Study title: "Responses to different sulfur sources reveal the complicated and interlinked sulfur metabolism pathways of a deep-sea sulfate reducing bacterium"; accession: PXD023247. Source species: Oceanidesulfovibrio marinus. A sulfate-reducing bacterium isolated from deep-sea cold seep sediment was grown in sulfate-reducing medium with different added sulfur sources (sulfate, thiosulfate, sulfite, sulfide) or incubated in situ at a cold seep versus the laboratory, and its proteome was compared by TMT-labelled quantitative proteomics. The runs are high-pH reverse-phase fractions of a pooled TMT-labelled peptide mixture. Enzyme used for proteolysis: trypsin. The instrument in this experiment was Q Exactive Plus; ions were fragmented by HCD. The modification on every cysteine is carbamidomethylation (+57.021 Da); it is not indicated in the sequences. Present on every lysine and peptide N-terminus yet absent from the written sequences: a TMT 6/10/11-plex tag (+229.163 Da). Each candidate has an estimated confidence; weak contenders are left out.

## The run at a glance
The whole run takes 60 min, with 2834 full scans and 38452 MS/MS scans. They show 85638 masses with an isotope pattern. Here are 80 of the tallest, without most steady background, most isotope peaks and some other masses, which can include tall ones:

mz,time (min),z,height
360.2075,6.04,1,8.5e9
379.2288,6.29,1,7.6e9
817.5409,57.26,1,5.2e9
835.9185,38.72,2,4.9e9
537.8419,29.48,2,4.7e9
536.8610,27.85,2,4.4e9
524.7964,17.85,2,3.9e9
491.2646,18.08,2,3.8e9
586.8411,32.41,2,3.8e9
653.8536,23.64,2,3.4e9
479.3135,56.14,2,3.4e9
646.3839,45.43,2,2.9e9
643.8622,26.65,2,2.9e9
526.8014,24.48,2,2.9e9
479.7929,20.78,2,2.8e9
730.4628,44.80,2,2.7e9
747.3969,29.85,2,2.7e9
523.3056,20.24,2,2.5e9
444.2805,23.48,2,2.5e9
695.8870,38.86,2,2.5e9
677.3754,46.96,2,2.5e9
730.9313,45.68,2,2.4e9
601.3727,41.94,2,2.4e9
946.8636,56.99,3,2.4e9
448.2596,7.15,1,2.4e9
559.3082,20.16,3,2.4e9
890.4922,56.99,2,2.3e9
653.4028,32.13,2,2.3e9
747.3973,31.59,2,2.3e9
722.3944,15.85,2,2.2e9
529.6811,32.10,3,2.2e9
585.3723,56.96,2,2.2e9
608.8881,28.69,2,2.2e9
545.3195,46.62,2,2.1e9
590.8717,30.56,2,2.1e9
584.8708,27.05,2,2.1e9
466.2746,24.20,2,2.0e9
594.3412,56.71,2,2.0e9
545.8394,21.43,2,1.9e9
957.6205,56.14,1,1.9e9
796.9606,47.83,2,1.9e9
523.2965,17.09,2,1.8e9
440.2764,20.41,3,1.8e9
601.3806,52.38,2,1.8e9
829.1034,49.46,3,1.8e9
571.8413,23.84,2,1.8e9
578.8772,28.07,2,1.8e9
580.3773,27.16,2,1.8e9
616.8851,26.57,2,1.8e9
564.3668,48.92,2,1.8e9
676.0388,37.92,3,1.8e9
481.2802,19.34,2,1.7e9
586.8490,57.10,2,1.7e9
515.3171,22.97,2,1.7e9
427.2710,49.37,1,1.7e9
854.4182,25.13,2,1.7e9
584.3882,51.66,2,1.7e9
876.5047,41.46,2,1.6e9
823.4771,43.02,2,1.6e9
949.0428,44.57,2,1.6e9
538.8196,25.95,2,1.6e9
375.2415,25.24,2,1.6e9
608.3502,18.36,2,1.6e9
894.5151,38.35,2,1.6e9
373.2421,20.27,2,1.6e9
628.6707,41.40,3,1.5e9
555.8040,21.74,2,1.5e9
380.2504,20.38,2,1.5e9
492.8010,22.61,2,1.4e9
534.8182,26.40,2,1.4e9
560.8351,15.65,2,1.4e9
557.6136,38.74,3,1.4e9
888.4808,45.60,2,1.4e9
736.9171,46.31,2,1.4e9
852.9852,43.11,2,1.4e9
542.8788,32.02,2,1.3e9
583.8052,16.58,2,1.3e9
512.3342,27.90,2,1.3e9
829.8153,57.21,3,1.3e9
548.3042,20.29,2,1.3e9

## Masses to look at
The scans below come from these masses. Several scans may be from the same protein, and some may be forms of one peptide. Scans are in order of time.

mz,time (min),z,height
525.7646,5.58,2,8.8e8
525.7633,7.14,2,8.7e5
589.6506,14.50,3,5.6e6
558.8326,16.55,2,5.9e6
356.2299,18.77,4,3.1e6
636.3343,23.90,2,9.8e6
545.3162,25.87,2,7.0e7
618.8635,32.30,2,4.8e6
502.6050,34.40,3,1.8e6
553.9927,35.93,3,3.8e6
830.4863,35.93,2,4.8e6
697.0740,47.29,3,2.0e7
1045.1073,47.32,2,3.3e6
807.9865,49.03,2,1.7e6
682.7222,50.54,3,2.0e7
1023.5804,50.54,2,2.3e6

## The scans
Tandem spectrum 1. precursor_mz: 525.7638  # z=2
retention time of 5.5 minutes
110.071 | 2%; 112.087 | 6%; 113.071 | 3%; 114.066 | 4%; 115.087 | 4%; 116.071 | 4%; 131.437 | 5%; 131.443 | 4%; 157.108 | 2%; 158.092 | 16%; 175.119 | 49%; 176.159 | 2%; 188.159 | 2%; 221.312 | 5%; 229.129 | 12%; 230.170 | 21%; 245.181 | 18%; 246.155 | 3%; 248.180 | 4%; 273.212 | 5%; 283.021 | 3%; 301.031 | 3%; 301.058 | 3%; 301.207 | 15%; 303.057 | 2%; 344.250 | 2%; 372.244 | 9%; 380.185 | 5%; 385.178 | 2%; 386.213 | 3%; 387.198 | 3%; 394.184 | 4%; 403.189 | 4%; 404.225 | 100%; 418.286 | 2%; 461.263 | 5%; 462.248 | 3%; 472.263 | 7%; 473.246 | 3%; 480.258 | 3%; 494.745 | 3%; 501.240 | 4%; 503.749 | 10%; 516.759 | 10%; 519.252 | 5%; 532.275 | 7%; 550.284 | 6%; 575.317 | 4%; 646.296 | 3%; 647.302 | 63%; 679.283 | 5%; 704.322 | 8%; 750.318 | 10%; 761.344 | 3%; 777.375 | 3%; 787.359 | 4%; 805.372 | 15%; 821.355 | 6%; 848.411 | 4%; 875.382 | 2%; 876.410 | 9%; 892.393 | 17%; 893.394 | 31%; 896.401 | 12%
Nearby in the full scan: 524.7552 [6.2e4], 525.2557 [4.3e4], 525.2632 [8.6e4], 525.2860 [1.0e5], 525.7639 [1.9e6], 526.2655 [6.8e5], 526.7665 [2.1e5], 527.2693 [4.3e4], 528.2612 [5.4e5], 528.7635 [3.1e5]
Annotation:
R-NH3 immonium	112.087
y1-H2O	157.108
y1-NH3	158.092
y1	175.119
y2-NH3	229.129
whole tag	230.170
y2	246.155
a1	273.212
b1	301.207
a2	344.250
b2	372.244
y4-H2O	386.213
y4-NH3	387.198
y4	404.225
y5-H2O	501.240
prec-H2O²⁺	516.759
y5	519.252
b3	532.275
b4	647.302
y6	679.283
b5	704.322
y7	750.318
a6	777.375
b6-H2O	787.359
b6	805.372
a7	848.411
b7	876.410
Interpretation: AACDGTAR (high)
Source protein: ATP synthase subunit c (atpE, A0A6P1ZK63)

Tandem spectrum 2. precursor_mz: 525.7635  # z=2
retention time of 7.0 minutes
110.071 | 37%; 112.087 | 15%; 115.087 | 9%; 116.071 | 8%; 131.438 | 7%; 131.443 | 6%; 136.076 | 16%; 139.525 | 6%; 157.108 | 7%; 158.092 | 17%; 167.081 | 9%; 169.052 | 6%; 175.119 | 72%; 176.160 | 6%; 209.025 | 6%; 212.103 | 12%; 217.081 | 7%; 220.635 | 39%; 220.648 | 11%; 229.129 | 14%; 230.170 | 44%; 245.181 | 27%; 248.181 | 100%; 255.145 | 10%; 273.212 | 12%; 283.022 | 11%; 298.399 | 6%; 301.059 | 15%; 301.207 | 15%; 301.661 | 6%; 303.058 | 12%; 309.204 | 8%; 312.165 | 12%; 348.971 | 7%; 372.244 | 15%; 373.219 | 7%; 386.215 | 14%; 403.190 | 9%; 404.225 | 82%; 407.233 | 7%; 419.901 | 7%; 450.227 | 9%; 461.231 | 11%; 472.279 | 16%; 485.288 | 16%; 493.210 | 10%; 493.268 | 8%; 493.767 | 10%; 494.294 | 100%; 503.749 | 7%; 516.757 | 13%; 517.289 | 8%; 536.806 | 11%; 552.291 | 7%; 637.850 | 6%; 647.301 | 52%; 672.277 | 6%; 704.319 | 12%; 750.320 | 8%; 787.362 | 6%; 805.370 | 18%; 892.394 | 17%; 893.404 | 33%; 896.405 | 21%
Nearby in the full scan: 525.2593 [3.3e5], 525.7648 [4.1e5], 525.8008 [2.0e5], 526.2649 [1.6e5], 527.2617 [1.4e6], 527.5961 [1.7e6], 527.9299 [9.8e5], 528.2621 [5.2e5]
Same precursor as scan 1, but 2 min later. Recurring here: scan 1's b1, b2, b4, b5, b6, y1, y4 and y7.
Annotation:
R-NH3 immonium	112.087
y1-H2O	157.108
y1-NH3	158.092
y1	175.119
y2-NH3	229.129
whole tag	230.170
a1	273.212
b1	301.207
b2	372.244
y4-H2O	386.215
y4	404.225
prec-H2O²⁺	516.757
b4	647.301
b5	704.319
y7	750.320
b6-H2O	787.362
b6	805.370
Interpretation: AACDGTAR (high)
Source protein: ATP synthase subunit c (atpE, A0A6P1ZK63)

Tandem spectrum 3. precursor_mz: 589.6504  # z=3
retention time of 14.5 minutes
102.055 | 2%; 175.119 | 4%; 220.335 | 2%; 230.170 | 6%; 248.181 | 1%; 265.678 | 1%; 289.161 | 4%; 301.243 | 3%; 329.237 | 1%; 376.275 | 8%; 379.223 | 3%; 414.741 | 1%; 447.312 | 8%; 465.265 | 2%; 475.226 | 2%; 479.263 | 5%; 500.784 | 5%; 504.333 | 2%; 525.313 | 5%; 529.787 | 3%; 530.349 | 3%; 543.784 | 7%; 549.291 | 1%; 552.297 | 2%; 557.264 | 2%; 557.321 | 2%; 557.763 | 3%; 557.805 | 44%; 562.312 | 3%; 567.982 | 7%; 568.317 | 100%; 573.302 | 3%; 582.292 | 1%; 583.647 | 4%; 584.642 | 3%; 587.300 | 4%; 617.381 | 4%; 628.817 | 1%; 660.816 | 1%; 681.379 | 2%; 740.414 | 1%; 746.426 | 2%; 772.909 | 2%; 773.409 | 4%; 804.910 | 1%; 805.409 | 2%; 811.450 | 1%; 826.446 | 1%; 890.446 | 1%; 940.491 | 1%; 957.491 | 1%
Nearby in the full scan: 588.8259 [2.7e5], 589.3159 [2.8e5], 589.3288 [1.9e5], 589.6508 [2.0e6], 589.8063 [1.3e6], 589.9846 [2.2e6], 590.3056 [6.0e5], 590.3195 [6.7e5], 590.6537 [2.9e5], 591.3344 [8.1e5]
Annotation:
E immonium	102.055
whole tag	230.170
y3-NH3²⁺	289.161
y1	376.275
b4²⁺	379.223
b5²⁺	414.741
y2	447.312
b6²⁺	479.263
y3-CH4SO	530.349
b7²⁺	543.784
prec-CH4SO³⁺	568.317
prec-H2O³⁺	583.647
b8²⁺	587.300
y4-CH4SO	617.381
b9²⁺	660.816
y4	681.379
b4-NH3	740.414
y5-CH4SO	746.426
b5-NH3	811.450
b6-NH3	940.491
Interpretation: IREEAEESM[Oxidation]AK (high)
Source protein: Uncharacterized protein (DQK91_07360, A0A6P1ZIK7)

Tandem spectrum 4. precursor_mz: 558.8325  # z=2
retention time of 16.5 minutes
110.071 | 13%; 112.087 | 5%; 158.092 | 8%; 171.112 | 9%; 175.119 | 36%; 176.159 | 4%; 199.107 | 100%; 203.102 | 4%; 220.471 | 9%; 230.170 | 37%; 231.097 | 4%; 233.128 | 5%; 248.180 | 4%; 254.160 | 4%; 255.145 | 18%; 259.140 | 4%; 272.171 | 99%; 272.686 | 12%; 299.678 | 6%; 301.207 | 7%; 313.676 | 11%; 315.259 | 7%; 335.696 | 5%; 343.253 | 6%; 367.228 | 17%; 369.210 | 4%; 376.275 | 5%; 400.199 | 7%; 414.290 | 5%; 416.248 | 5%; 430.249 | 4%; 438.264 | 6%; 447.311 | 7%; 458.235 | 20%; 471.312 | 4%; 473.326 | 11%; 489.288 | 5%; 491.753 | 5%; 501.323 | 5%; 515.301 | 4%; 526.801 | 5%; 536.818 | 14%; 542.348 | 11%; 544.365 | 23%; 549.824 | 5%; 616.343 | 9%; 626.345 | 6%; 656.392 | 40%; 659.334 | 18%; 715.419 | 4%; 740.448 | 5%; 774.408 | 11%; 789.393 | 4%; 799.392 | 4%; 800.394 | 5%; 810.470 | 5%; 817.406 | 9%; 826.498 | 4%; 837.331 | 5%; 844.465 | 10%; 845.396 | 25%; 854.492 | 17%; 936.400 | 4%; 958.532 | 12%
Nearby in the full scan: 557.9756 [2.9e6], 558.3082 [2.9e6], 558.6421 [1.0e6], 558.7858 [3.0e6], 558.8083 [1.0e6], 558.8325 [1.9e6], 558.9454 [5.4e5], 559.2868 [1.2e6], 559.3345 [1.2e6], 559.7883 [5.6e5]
Annotation:
R-NH3 immonium	112.087
y1-NH3	158.092
y1	175.119
whole tag	230.170
y2-NH3	259.140
a1	315.259
b1	343.253
a3	473.326
b3	501.323
prec-H2O²⁺	549.824
y6	616.343
b6	740.448
y8	774.408
Interpretation: IGTPAATTR (fairly high)
Source protein: Serine hydroxymethyltransferase (glyA, A0ABX6NLR3)

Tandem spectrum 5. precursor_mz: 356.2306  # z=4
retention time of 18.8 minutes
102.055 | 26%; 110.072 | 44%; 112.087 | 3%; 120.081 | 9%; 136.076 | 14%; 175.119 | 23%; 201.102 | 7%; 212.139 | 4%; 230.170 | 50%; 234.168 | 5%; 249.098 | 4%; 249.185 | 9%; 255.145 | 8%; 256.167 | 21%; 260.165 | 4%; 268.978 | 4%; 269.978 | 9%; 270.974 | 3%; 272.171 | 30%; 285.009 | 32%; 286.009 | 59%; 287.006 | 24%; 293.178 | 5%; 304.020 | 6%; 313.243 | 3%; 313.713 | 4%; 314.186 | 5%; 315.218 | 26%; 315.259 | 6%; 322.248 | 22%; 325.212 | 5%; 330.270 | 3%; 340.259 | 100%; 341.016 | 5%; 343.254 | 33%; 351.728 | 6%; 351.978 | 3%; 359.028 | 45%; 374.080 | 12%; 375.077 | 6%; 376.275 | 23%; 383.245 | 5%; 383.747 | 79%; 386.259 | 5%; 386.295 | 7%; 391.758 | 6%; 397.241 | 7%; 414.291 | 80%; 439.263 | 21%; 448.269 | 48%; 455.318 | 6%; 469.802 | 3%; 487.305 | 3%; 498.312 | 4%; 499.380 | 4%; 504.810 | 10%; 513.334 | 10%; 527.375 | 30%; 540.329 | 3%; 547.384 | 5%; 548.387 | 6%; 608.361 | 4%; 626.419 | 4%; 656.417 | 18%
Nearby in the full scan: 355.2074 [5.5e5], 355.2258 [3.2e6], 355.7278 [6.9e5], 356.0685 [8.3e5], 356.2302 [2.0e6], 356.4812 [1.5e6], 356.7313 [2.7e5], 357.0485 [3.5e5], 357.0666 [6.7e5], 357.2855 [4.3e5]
Annotation:
E immonium	102.055
H immonium	110.072
R-NH3 immonium	112.087
y1	175.119
whole tag	230.170
y2-NH3	255.145
y4³⁺	256.167
y2	272.171
y3²⁺	315.218
a1	315.259
b1	343.254
prec-H2O⁴⁺	351.728
prec-H2O⁴⁺ iso1	351.978
y4²⁺	383.747
a2	386.295
b5²⁺	397.241
b2	414.291
y5-H2O²⁺	439.263
y5²⁺	448.269
KP internal	455.318
a3	499.380
y6²⁺	504.810
b3	527.375
y7²⁺	540.329
b4	656.417
Interpretation: LALEHKPR (high)
Source protein: Serine hydroxymethyltransferase (glyA, A0ABX6NLR3)

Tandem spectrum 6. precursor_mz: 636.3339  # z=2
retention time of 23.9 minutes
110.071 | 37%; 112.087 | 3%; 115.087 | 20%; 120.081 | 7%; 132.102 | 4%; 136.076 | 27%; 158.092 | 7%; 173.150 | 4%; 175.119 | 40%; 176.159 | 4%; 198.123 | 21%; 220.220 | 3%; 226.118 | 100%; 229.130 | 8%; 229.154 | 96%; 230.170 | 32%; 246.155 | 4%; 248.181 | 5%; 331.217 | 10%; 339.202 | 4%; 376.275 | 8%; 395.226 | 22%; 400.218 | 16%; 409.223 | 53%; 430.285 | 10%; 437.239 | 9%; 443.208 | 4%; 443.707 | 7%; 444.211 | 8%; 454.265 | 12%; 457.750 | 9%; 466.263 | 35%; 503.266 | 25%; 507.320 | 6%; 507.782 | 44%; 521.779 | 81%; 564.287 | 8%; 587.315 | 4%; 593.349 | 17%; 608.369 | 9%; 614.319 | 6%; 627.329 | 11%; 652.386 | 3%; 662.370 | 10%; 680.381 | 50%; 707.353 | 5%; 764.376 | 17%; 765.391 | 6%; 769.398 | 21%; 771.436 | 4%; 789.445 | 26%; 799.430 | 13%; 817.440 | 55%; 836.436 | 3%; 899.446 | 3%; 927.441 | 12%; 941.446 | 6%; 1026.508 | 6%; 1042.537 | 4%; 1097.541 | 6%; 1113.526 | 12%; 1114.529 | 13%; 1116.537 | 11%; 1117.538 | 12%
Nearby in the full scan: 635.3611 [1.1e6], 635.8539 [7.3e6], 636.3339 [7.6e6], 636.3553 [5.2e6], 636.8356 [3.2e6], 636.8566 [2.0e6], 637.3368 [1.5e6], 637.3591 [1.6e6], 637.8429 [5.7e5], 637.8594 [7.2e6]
Annotation:
R-NH3 immonium	112.087
F immonium	120.081
Y immonium	136.076
y1-NH3	158.092
y1	175.119
y2-NH3	229.130
whole tag	230.170
y2	246.155
b1	331.217
b3	503.266
prec-H2O²⁺	627.329
b5	764.376
y6	769.398
a6	899.446
b6	927.441
y8	941.446
b7	1026.508
b8	1097.541
Interpretation: TGDFNYVAR (high)
Source protein: 5'-deoxynucleotidase (DQK91_00185, A0A6P1ZMX5)

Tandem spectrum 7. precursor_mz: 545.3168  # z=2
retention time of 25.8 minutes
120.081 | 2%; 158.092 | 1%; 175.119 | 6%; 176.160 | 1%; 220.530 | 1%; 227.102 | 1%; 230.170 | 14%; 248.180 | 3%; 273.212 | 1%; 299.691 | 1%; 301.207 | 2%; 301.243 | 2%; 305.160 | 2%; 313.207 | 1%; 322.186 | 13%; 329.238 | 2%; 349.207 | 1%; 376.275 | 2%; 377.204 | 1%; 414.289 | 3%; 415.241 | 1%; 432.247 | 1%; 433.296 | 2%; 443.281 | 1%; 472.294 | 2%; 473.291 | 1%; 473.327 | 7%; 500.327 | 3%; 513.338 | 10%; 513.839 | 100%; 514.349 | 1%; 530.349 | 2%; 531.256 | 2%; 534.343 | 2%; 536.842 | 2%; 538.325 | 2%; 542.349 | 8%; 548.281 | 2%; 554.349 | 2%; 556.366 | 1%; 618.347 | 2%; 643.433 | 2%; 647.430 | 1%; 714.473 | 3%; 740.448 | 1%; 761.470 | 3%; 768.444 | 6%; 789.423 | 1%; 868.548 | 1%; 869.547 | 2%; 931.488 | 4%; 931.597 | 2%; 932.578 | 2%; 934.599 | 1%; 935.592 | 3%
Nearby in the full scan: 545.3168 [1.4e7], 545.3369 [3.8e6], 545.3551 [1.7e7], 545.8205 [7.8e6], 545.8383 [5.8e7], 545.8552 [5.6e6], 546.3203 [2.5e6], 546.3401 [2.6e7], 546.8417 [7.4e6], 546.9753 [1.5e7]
Annotation:
F immonium	120.081
y1-NH3	158.092
y1	175.119
whole tag	230.170
a1	273.212
b1	301.207
y2-NH3	305.160
y2	322.186
b2	414.289
a3	514.349
y4-NH3	531.256
b3	542.349
y4	548.281
a5	740.448
b5	768.444
y6	789.423
Interpretation: ALQPEFR (high)
Source protein: Serine hydroxymethyltransferase (glyA, A0ABX6NLR3)

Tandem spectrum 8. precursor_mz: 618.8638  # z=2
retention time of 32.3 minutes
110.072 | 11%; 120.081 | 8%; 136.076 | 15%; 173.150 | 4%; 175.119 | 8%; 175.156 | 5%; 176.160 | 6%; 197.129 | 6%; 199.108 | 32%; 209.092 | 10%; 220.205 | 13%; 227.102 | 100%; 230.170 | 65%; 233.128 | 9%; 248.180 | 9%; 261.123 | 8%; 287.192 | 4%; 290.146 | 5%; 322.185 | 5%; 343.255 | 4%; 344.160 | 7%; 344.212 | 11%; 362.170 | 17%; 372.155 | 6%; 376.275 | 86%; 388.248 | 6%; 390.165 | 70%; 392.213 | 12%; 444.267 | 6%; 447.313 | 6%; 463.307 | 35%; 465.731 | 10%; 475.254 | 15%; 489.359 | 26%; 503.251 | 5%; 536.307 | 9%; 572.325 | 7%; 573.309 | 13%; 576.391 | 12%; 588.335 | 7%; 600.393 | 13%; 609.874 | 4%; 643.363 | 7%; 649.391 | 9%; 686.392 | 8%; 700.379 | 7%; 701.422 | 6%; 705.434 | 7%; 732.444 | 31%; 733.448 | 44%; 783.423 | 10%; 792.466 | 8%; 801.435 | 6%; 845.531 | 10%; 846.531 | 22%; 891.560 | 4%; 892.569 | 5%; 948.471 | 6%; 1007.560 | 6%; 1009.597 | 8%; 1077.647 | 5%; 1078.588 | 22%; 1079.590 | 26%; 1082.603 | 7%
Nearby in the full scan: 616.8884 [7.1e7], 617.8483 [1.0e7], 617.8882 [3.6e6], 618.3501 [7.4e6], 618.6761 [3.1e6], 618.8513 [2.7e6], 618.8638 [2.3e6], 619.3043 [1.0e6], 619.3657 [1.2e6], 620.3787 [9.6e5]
Annotation:
whole tag	230.170
b1	287.192
b2	344.212
y1	376.275
b3	475.254
y2	536.307
b4	588.335
y3	649.391
b5	701.422
Interpretation: GGMILCK (high)
Source protein: Serine hydroxymethyltransferase (glyA, A0ABX6NLR3)

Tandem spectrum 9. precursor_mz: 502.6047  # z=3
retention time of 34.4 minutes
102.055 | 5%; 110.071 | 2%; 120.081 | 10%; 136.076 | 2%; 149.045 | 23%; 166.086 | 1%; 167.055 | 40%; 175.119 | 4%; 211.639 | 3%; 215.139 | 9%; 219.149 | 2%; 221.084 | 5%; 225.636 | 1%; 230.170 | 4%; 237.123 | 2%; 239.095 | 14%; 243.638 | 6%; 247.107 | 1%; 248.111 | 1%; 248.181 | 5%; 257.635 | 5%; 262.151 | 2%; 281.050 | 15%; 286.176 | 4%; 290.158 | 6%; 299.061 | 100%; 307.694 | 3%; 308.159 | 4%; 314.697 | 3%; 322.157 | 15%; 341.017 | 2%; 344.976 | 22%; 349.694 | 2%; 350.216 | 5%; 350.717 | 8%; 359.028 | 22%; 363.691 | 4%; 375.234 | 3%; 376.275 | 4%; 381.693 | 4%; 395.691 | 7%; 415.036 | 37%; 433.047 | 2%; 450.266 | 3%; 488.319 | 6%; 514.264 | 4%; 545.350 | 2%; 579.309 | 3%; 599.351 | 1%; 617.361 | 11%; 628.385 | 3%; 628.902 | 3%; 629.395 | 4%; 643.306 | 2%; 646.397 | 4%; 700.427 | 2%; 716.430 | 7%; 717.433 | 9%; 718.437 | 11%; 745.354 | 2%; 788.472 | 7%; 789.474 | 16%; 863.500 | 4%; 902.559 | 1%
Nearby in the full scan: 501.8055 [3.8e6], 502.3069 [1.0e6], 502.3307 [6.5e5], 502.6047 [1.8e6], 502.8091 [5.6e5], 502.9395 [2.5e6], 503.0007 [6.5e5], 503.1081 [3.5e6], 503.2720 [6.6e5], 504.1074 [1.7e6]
Annotation:
E immonium	102.055
H immonium	110.071
F immonium	120.081
y1	175.119
whole tag	230.170
b2²⁺	257.635
y2	262.151
b3²⁺	322.157
y3	375.234
b4²⁺	395.691
b2-CH4SO	450.266
y4	488.319
b2	514.264
b3-CH4SO	579.309
y5-H2O	599.351
y5	617.361
b3	643.306
y6	716.430
y7	863.500
Interpretation: M[Oxidation]HEFVELLSR (high)
Source protein: Serine hydroxymethyltransferase (glyA, A0ABX6NLR3)

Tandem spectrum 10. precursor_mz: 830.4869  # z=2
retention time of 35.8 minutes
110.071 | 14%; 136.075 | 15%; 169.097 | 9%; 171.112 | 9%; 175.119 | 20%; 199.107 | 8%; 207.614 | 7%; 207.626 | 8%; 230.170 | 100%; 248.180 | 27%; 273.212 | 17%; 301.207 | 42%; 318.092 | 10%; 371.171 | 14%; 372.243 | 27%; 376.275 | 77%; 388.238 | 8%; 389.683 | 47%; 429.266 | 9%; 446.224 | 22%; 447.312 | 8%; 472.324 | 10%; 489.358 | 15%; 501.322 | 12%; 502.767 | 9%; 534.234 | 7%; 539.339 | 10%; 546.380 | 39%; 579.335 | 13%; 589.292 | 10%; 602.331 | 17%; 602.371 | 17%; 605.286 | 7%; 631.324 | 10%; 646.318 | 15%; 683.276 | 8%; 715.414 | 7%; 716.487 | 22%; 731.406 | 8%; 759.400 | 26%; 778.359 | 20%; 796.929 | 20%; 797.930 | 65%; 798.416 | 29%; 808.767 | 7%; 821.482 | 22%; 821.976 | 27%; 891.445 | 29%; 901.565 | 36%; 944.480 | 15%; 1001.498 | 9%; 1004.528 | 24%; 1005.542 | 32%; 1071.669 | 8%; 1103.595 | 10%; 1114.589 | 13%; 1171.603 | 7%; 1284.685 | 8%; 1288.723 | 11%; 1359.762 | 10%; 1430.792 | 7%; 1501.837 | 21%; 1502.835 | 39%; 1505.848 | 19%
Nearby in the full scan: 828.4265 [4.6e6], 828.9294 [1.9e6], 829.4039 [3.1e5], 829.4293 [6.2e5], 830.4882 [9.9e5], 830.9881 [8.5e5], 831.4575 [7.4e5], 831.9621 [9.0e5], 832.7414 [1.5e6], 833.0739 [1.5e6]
Annotation:
GI internal	171.112
whole tag	230.170
a1	273.212
b1	301.207
b2	372.243
y1	376.275
b3	429.266
y2	489.358
y3	546.380
b4	589.292
b5	646.318
y5	716.487
a6	731.406
b6	759.400
b7-H2O	798.416
prec-H2O²⁺	821.482
prec-NH3²⁺	821.976
y7	901.565
b8	944.480
b9	1001.498
y9	1071.669
b10	1114.589
b11	1171.603
b12	1284.685
y11	1288.723
y12	1359.762
Interpretation: AAGCGIGQGLGLK (high)
Source protein: ATP synthase subunit c (atpE, A0A6P1ZK63)

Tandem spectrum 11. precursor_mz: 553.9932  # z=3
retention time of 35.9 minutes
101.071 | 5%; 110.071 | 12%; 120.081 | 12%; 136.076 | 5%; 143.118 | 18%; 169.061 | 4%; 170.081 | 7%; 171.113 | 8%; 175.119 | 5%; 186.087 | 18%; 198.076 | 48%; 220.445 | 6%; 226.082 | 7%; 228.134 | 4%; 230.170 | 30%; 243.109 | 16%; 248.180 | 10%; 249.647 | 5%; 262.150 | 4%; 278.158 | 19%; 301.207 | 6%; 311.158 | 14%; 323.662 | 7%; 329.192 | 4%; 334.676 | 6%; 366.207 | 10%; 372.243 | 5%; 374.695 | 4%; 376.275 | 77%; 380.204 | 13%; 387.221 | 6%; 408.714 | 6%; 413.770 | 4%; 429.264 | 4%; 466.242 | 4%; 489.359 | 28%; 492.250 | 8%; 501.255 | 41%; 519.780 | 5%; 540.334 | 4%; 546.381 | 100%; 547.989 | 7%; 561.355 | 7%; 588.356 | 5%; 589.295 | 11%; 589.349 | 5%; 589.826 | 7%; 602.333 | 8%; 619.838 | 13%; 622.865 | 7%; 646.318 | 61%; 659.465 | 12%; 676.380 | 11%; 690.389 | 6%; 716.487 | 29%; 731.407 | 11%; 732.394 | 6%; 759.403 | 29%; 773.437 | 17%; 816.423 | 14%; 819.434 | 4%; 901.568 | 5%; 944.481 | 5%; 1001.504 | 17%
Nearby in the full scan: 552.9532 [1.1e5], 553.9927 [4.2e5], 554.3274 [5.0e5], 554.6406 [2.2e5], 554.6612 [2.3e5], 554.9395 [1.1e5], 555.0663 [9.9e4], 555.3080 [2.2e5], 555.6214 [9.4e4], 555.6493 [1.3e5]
The same neutral mass as scan 10, in a different charge state and at about the same time. Recurring here: scan 10's b6, b8, b9, y1, y2, y3, y5 and y7.
Annotation:
Q immonium	101.071
GI-CO internal	143.118
GI internal	171.113
GQ internal	186.087
GIG internal	228.134
whole tag	230.170
GQG internal	243.109
b1	301.207
b2	372.243
y1	376.275
b3	429.264
y2	489.359
y3	546.381
prec-H2O³⁺	547.989
b4	589.295
b5	646.318
y4	659.465
y5	716.487
a6	731.407
b6	759.403
b7	816.423
y7	901.568
b8	944.481
b9	1001.504
Interpretation: AAGCGIGQGLGLK (high)
Source protein: ATP synthase subunit c (atpE, A0A6P1ZK63)

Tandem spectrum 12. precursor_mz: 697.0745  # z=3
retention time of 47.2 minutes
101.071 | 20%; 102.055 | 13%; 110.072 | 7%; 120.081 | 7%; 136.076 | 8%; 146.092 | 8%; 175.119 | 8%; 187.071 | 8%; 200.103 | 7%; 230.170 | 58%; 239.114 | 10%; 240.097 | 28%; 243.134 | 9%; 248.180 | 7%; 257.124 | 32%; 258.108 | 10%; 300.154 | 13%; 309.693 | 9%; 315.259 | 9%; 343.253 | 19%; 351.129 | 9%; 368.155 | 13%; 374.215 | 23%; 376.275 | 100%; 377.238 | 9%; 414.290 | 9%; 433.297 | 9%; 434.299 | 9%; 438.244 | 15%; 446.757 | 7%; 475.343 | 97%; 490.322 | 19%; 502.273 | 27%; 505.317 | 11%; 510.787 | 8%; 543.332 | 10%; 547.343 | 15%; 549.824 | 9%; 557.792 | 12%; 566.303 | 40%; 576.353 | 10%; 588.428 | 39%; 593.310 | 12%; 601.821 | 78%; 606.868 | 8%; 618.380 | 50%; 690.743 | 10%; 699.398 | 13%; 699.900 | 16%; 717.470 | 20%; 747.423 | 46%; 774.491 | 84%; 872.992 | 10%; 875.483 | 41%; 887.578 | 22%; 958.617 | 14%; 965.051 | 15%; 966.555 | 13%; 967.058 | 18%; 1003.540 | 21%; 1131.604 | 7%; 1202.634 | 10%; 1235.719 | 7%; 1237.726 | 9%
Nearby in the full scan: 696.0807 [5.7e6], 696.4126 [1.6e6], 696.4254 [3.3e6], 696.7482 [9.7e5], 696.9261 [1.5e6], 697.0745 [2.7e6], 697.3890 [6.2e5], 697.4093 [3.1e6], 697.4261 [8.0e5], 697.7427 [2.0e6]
Annotation:
Q immonium	101.071
E immonium	102.055
F immonium	120.081
GE internal	187.071
QA internal	200.103
whole tag	230.170
EQ-H2O internal	240.097
EI internal	243.134
QQ internal	257.124
EQ internal	258.108
LGE internal	300.154
y1	376.275
b1	377.238
y2	475.343
b2	490.322
b3	547.343
y3	588.428
b4	618.380
y4	717.470
b5	747.423
y5	774.491
b6	875.483
y6	887.578
y7	958.617
b7	1003.540
b8	1131.604
b9	1202.634
Interpretation: FIGAEQQQALGEIVK (high)
Source protein: Protein-glutamate methylesterase/protein-glutamine glutaminase (cheB, A0ABX6NEQ0)

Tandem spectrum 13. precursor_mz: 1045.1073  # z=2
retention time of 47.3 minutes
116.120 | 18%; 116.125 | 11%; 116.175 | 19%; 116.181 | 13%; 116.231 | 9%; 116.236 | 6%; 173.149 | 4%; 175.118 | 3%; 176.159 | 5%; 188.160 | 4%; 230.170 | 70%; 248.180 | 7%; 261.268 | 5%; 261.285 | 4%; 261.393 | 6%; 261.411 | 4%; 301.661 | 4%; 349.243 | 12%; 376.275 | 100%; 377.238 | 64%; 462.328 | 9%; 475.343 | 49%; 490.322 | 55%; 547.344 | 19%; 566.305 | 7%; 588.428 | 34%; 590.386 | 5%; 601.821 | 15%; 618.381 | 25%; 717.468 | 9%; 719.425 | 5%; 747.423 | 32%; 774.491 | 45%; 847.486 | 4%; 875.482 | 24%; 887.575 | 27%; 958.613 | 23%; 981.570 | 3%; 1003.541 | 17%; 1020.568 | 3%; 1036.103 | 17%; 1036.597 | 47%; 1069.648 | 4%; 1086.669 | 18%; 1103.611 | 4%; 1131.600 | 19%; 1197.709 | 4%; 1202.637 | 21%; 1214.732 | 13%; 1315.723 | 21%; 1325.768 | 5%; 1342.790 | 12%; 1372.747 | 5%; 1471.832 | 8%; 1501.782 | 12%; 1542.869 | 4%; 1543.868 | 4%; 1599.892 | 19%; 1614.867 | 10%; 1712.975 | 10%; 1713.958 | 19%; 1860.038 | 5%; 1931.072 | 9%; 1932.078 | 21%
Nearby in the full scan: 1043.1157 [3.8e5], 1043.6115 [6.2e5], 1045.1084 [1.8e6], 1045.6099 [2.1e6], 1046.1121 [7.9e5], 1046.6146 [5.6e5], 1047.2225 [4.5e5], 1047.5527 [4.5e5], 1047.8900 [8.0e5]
Same neutral mass as scan 12, at another charge and at about the same time. Shared peaks include scan 12's b9, y1, y2, y3, y4, y5, y6 and y7.
Annotation:
whole tag	230.170
a1	349.243
y1	376.275
b1	377.238
a2	462.328
y2	475.343
b2	490.322
b3	547.344
y3	588.428
a4	590.386
b4	618.381
y4	717.468
a5	719.425
b5	747.423
y5	774.491
a6	847.486
b6	875.482
y6	887.575
y7	958.613
b7	1003.541
prec-H2O²⁺	1036.103
prec-NH3²⁺	1036.597
y8-NH3	1069.648
y8	1086.669
a8	1103.611
b8	1131.600
y9-NH3	1197.709
b9	1202.637
y9	1214.732
b10	1315.723
y10-NH3	1325.768
y10	1342.790
b11	1372.747
y11	1471.832
b12	1501.782
y12	1542.869
y12 iso1	1543.868
y13	1599.892
b13	1614.867
y14	1712.975
Interpretation: FIGAEQQQALGEIVK (high)
Source protein: Protein-glutamate methylesterase/protein-glutamine glutaminase (cheB, A0ABX6NEQ0)

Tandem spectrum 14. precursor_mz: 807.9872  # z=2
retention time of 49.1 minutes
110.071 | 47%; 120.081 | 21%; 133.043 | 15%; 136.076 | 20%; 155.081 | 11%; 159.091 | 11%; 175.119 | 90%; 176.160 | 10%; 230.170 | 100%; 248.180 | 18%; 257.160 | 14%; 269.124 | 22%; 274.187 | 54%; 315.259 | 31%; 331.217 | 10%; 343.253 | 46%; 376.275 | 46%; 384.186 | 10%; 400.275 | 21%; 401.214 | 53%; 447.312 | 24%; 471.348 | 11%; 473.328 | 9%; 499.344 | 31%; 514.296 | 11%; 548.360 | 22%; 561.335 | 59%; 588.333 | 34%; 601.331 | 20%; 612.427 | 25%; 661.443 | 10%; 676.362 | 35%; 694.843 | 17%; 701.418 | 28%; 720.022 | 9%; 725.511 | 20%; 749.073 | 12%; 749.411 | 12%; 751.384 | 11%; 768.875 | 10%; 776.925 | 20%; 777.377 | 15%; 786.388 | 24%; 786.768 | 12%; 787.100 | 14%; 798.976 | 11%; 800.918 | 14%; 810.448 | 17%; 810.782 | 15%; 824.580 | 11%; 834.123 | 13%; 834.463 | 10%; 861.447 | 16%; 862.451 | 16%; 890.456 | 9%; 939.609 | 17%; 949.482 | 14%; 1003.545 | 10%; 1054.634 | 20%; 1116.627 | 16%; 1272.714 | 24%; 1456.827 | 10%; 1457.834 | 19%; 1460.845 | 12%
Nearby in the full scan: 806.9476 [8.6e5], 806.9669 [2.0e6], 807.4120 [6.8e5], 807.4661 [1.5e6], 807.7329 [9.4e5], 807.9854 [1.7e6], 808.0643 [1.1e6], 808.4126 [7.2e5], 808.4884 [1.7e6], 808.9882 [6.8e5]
Annotation:
y1	175.119
whole tag	230.170
y2-NH3	257.160
y2	274.187
a1	315.259
b1	343.253
b2	400.275
a3	471.348
b3	499.344
y5	561.335
b4	612.427
y6	676.362
b5	725.511
prec-H2O²⁺	798.976
b6	824.580
y8	890.456
b7	939.609
y9	1003.545
b8	1054.634
y10	1116.627
y12	1272.714
Interpretation: IGVLIVDDSTVVR (high)
Source protein: Protein-glutamate methylesterase/protein-glutamine glutaminase (cheB, A0ABX6NEQ0)
Probably mixed in: TWAICSPGNVEDM[Oxidation]LSLPER, charge 3, m/z 807.40; its peaks: y3 401.214, y4 514.296, b3 588.333, y5 601.331, b4 701.418, b5 861.447

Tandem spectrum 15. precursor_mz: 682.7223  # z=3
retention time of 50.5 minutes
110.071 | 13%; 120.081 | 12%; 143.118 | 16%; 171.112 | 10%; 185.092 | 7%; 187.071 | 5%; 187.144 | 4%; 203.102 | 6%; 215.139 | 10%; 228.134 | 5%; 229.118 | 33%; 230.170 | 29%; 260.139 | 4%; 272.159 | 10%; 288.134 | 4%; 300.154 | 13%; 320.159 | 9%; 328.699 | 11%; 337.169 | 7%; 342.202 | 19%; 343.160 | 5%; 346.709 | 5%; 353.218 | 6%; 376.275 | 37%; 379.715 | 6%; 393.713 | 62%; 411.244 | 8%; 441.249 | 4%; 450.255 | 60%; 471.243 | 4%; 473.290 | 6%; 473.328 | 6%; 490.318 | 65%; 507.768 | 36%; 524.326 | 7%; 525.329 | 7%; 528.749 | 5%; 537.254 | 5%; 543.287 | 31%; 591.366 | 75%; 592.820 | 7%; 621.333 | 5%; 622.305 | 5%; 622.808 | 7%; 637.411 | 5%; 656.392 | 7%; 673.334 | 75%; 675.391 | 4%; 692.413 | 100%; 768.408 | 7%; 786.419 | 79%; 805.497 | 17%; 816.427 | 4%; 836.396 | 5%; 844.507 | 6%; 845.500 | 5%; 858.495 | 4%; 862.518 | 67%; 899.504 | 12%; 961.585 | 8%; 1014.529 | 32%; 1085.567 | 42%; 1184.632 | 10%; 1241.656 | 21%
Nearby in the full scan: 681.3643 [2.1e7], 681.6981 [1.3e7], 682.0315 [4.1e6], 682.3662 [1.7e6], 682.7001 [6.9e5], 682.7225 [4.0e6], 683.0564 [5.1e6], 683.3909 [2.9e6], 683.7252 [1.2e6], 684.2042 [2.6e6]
Annotation:
AV-CO internal	143.118
AV internal	171.112
TT-H2O internal	185.092
DA internal	187.071
IT-CO internal	187.144
TT internal	203.102
IT internal	215.139
AVG internal	228.134
LD internal	229.118
whole tag	230.170
GIT internal	272.159
LDA internal	300.154
ILD internal	342.202
DAVG internal	343.160
y4²⁺	346.709
y1	376.275
EILD internal	471.243
y2-NH3	473.290
y2	490.318
y3	591.366
b4	673.334
y4-NH3	675.391
y4	692.413
b5-H2O	768.408
b5	786.419
y5	805.497
y6-H2O	844.507
y6-NH3	845.500
y6	862.518
b6	899.504
y7	961.585
b7	1014.529
b8	1085.567
b9	1184.632
b10	1241.656
Interpretation: NAEEILDAVGITTNK (high)
Source protein: Serine hydroxymethyltransferase (glyA, A0ABX6NLR3)

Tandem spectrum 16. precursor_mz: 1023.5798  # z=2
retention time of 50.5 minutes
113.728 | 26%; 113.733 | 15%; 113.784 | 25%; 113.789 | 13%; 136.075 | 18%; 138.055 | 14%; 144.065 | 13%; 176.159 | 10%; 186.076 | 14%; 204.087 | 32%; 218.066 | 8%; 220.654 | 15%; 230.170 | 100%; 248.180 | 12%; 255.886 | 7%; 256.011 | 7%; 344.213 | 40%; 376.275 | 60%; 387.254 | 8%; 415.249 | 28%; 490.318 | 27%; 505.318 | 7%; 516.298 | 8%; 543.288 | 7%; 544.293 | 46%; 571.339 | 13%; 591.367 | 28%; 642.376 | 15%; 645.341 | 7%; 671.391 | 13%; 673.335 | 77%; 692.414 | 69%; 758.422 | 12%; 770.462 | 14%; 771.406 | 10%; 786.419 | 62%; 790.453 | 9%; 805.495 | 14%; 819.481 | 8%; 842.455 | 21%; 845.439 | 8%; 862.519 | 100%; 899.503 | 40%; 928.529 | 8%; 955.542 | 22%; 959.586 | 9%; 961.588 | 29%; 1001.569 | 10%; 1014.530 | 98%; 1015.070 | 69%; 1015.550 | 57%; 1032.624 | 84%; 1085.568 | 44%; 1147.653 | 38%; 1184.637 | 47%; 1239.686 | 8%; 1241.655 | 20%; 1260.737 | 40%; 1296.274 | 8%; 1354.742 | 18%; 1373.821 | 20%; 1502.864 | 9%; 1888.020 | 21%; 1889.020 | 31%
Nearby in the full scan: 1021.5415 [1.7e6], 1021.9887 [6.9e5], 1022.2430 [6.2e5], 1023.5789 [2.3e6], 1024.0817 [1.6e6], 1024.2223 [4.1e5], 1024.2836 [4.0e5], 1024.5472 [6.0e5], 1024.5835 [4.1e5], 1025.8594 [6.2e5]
Same neutral mass as scan 15, in a different charge state and at about the same time. The peaks in common include that scan's b10, y1, y2, y3, y4, y5, y6 and y7.
Annotation:
whole tag	230.170
b1	344.213
y1	376.275
a2	387.254
b2	415.249
y2	490.318
a3	516.298
b3	544.293
y3	591.367
a4	645.341
b4	673.335
y4	692.414
a5	758.422
b5	786.419
y5	805.495
y6	862.519
b6	899.503
y7	961.588
b7	1014.530
prec-NH3²⁺	1015.070
y8	1032.624
b8	1085.568
y9	1147.653
b9	1184.637
b10	1241.655
y10	1260.737
b11	1354.742
y11	1373.821
y12	1502.864
Interpretation: NAEEILDAVGITTNK (high)
Source protein: Serine hydroxymethyltransferase (glyA, A0ABX6NLR3)

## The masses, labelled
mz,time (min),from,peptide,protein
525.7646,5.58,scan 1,AACDGTAR,atpE
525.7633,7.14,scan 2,AACDGTAR,atpE
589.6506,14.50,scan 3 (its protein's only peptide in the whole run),IREEAEESM[Oxidation]AK,Uncharacterized protein (A0A6P1ZIK7) (rests on one peptide)
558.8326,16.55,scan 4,IGTPAATTR,glyA
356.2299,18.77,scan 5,LALEHKPR,glyA
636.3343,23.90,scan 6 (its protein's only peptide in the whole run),TGDFNYVAR,5'-deoxynucleotidase (A0A6P1ZMX5) (rests on one peptide)
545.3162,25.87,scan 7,ALQPEFR,glyA
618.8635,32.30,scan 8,GGMILCK,glyA
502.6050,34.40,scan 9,M[Oxidation]HEFVELLSR,glyA
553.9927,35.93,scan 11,AAGCGIGQGLGLK,atpE
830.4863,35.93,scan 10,AAGCGIGQGLGLK,atpE
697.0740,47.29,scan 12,FIGAEQQQALGEIVK,cheB
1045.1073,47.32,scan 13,FIGAEQQQALGEIVK,cheB
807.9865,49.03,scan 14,IGVLIVDDSTVVR,cheB
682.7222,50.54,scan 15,NAEEILDAVGITTNK,glyA
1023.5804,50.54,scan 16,NAEEILDAVGITTNK,glyA

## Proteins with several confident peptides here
- Scans 1, 2, 10 and 11: 2 peptides of ATP synthase subunit c (atpE, A0A6P1ZK63). These scans cover residues 21-41 of its 83 residues.
- Scans 4, 5, 7, 8, 9, 15 and 16: 6 peptides of Serine hydroxymethyltransferase (glyA, A0ABX6NLR3). These scans cover residues 1-10, 162-169, 238-244, 278-284, 332-346 and 364-372 of its 419 residues.
- Scans 12, 13 and 14: 2 peptides of Protein-glutamate methylesterase/protein-glutamine glutaminase (cheB, A0ABX6NEQ0). These scans cover residues 12-24 and 119-133 of its 362 residues.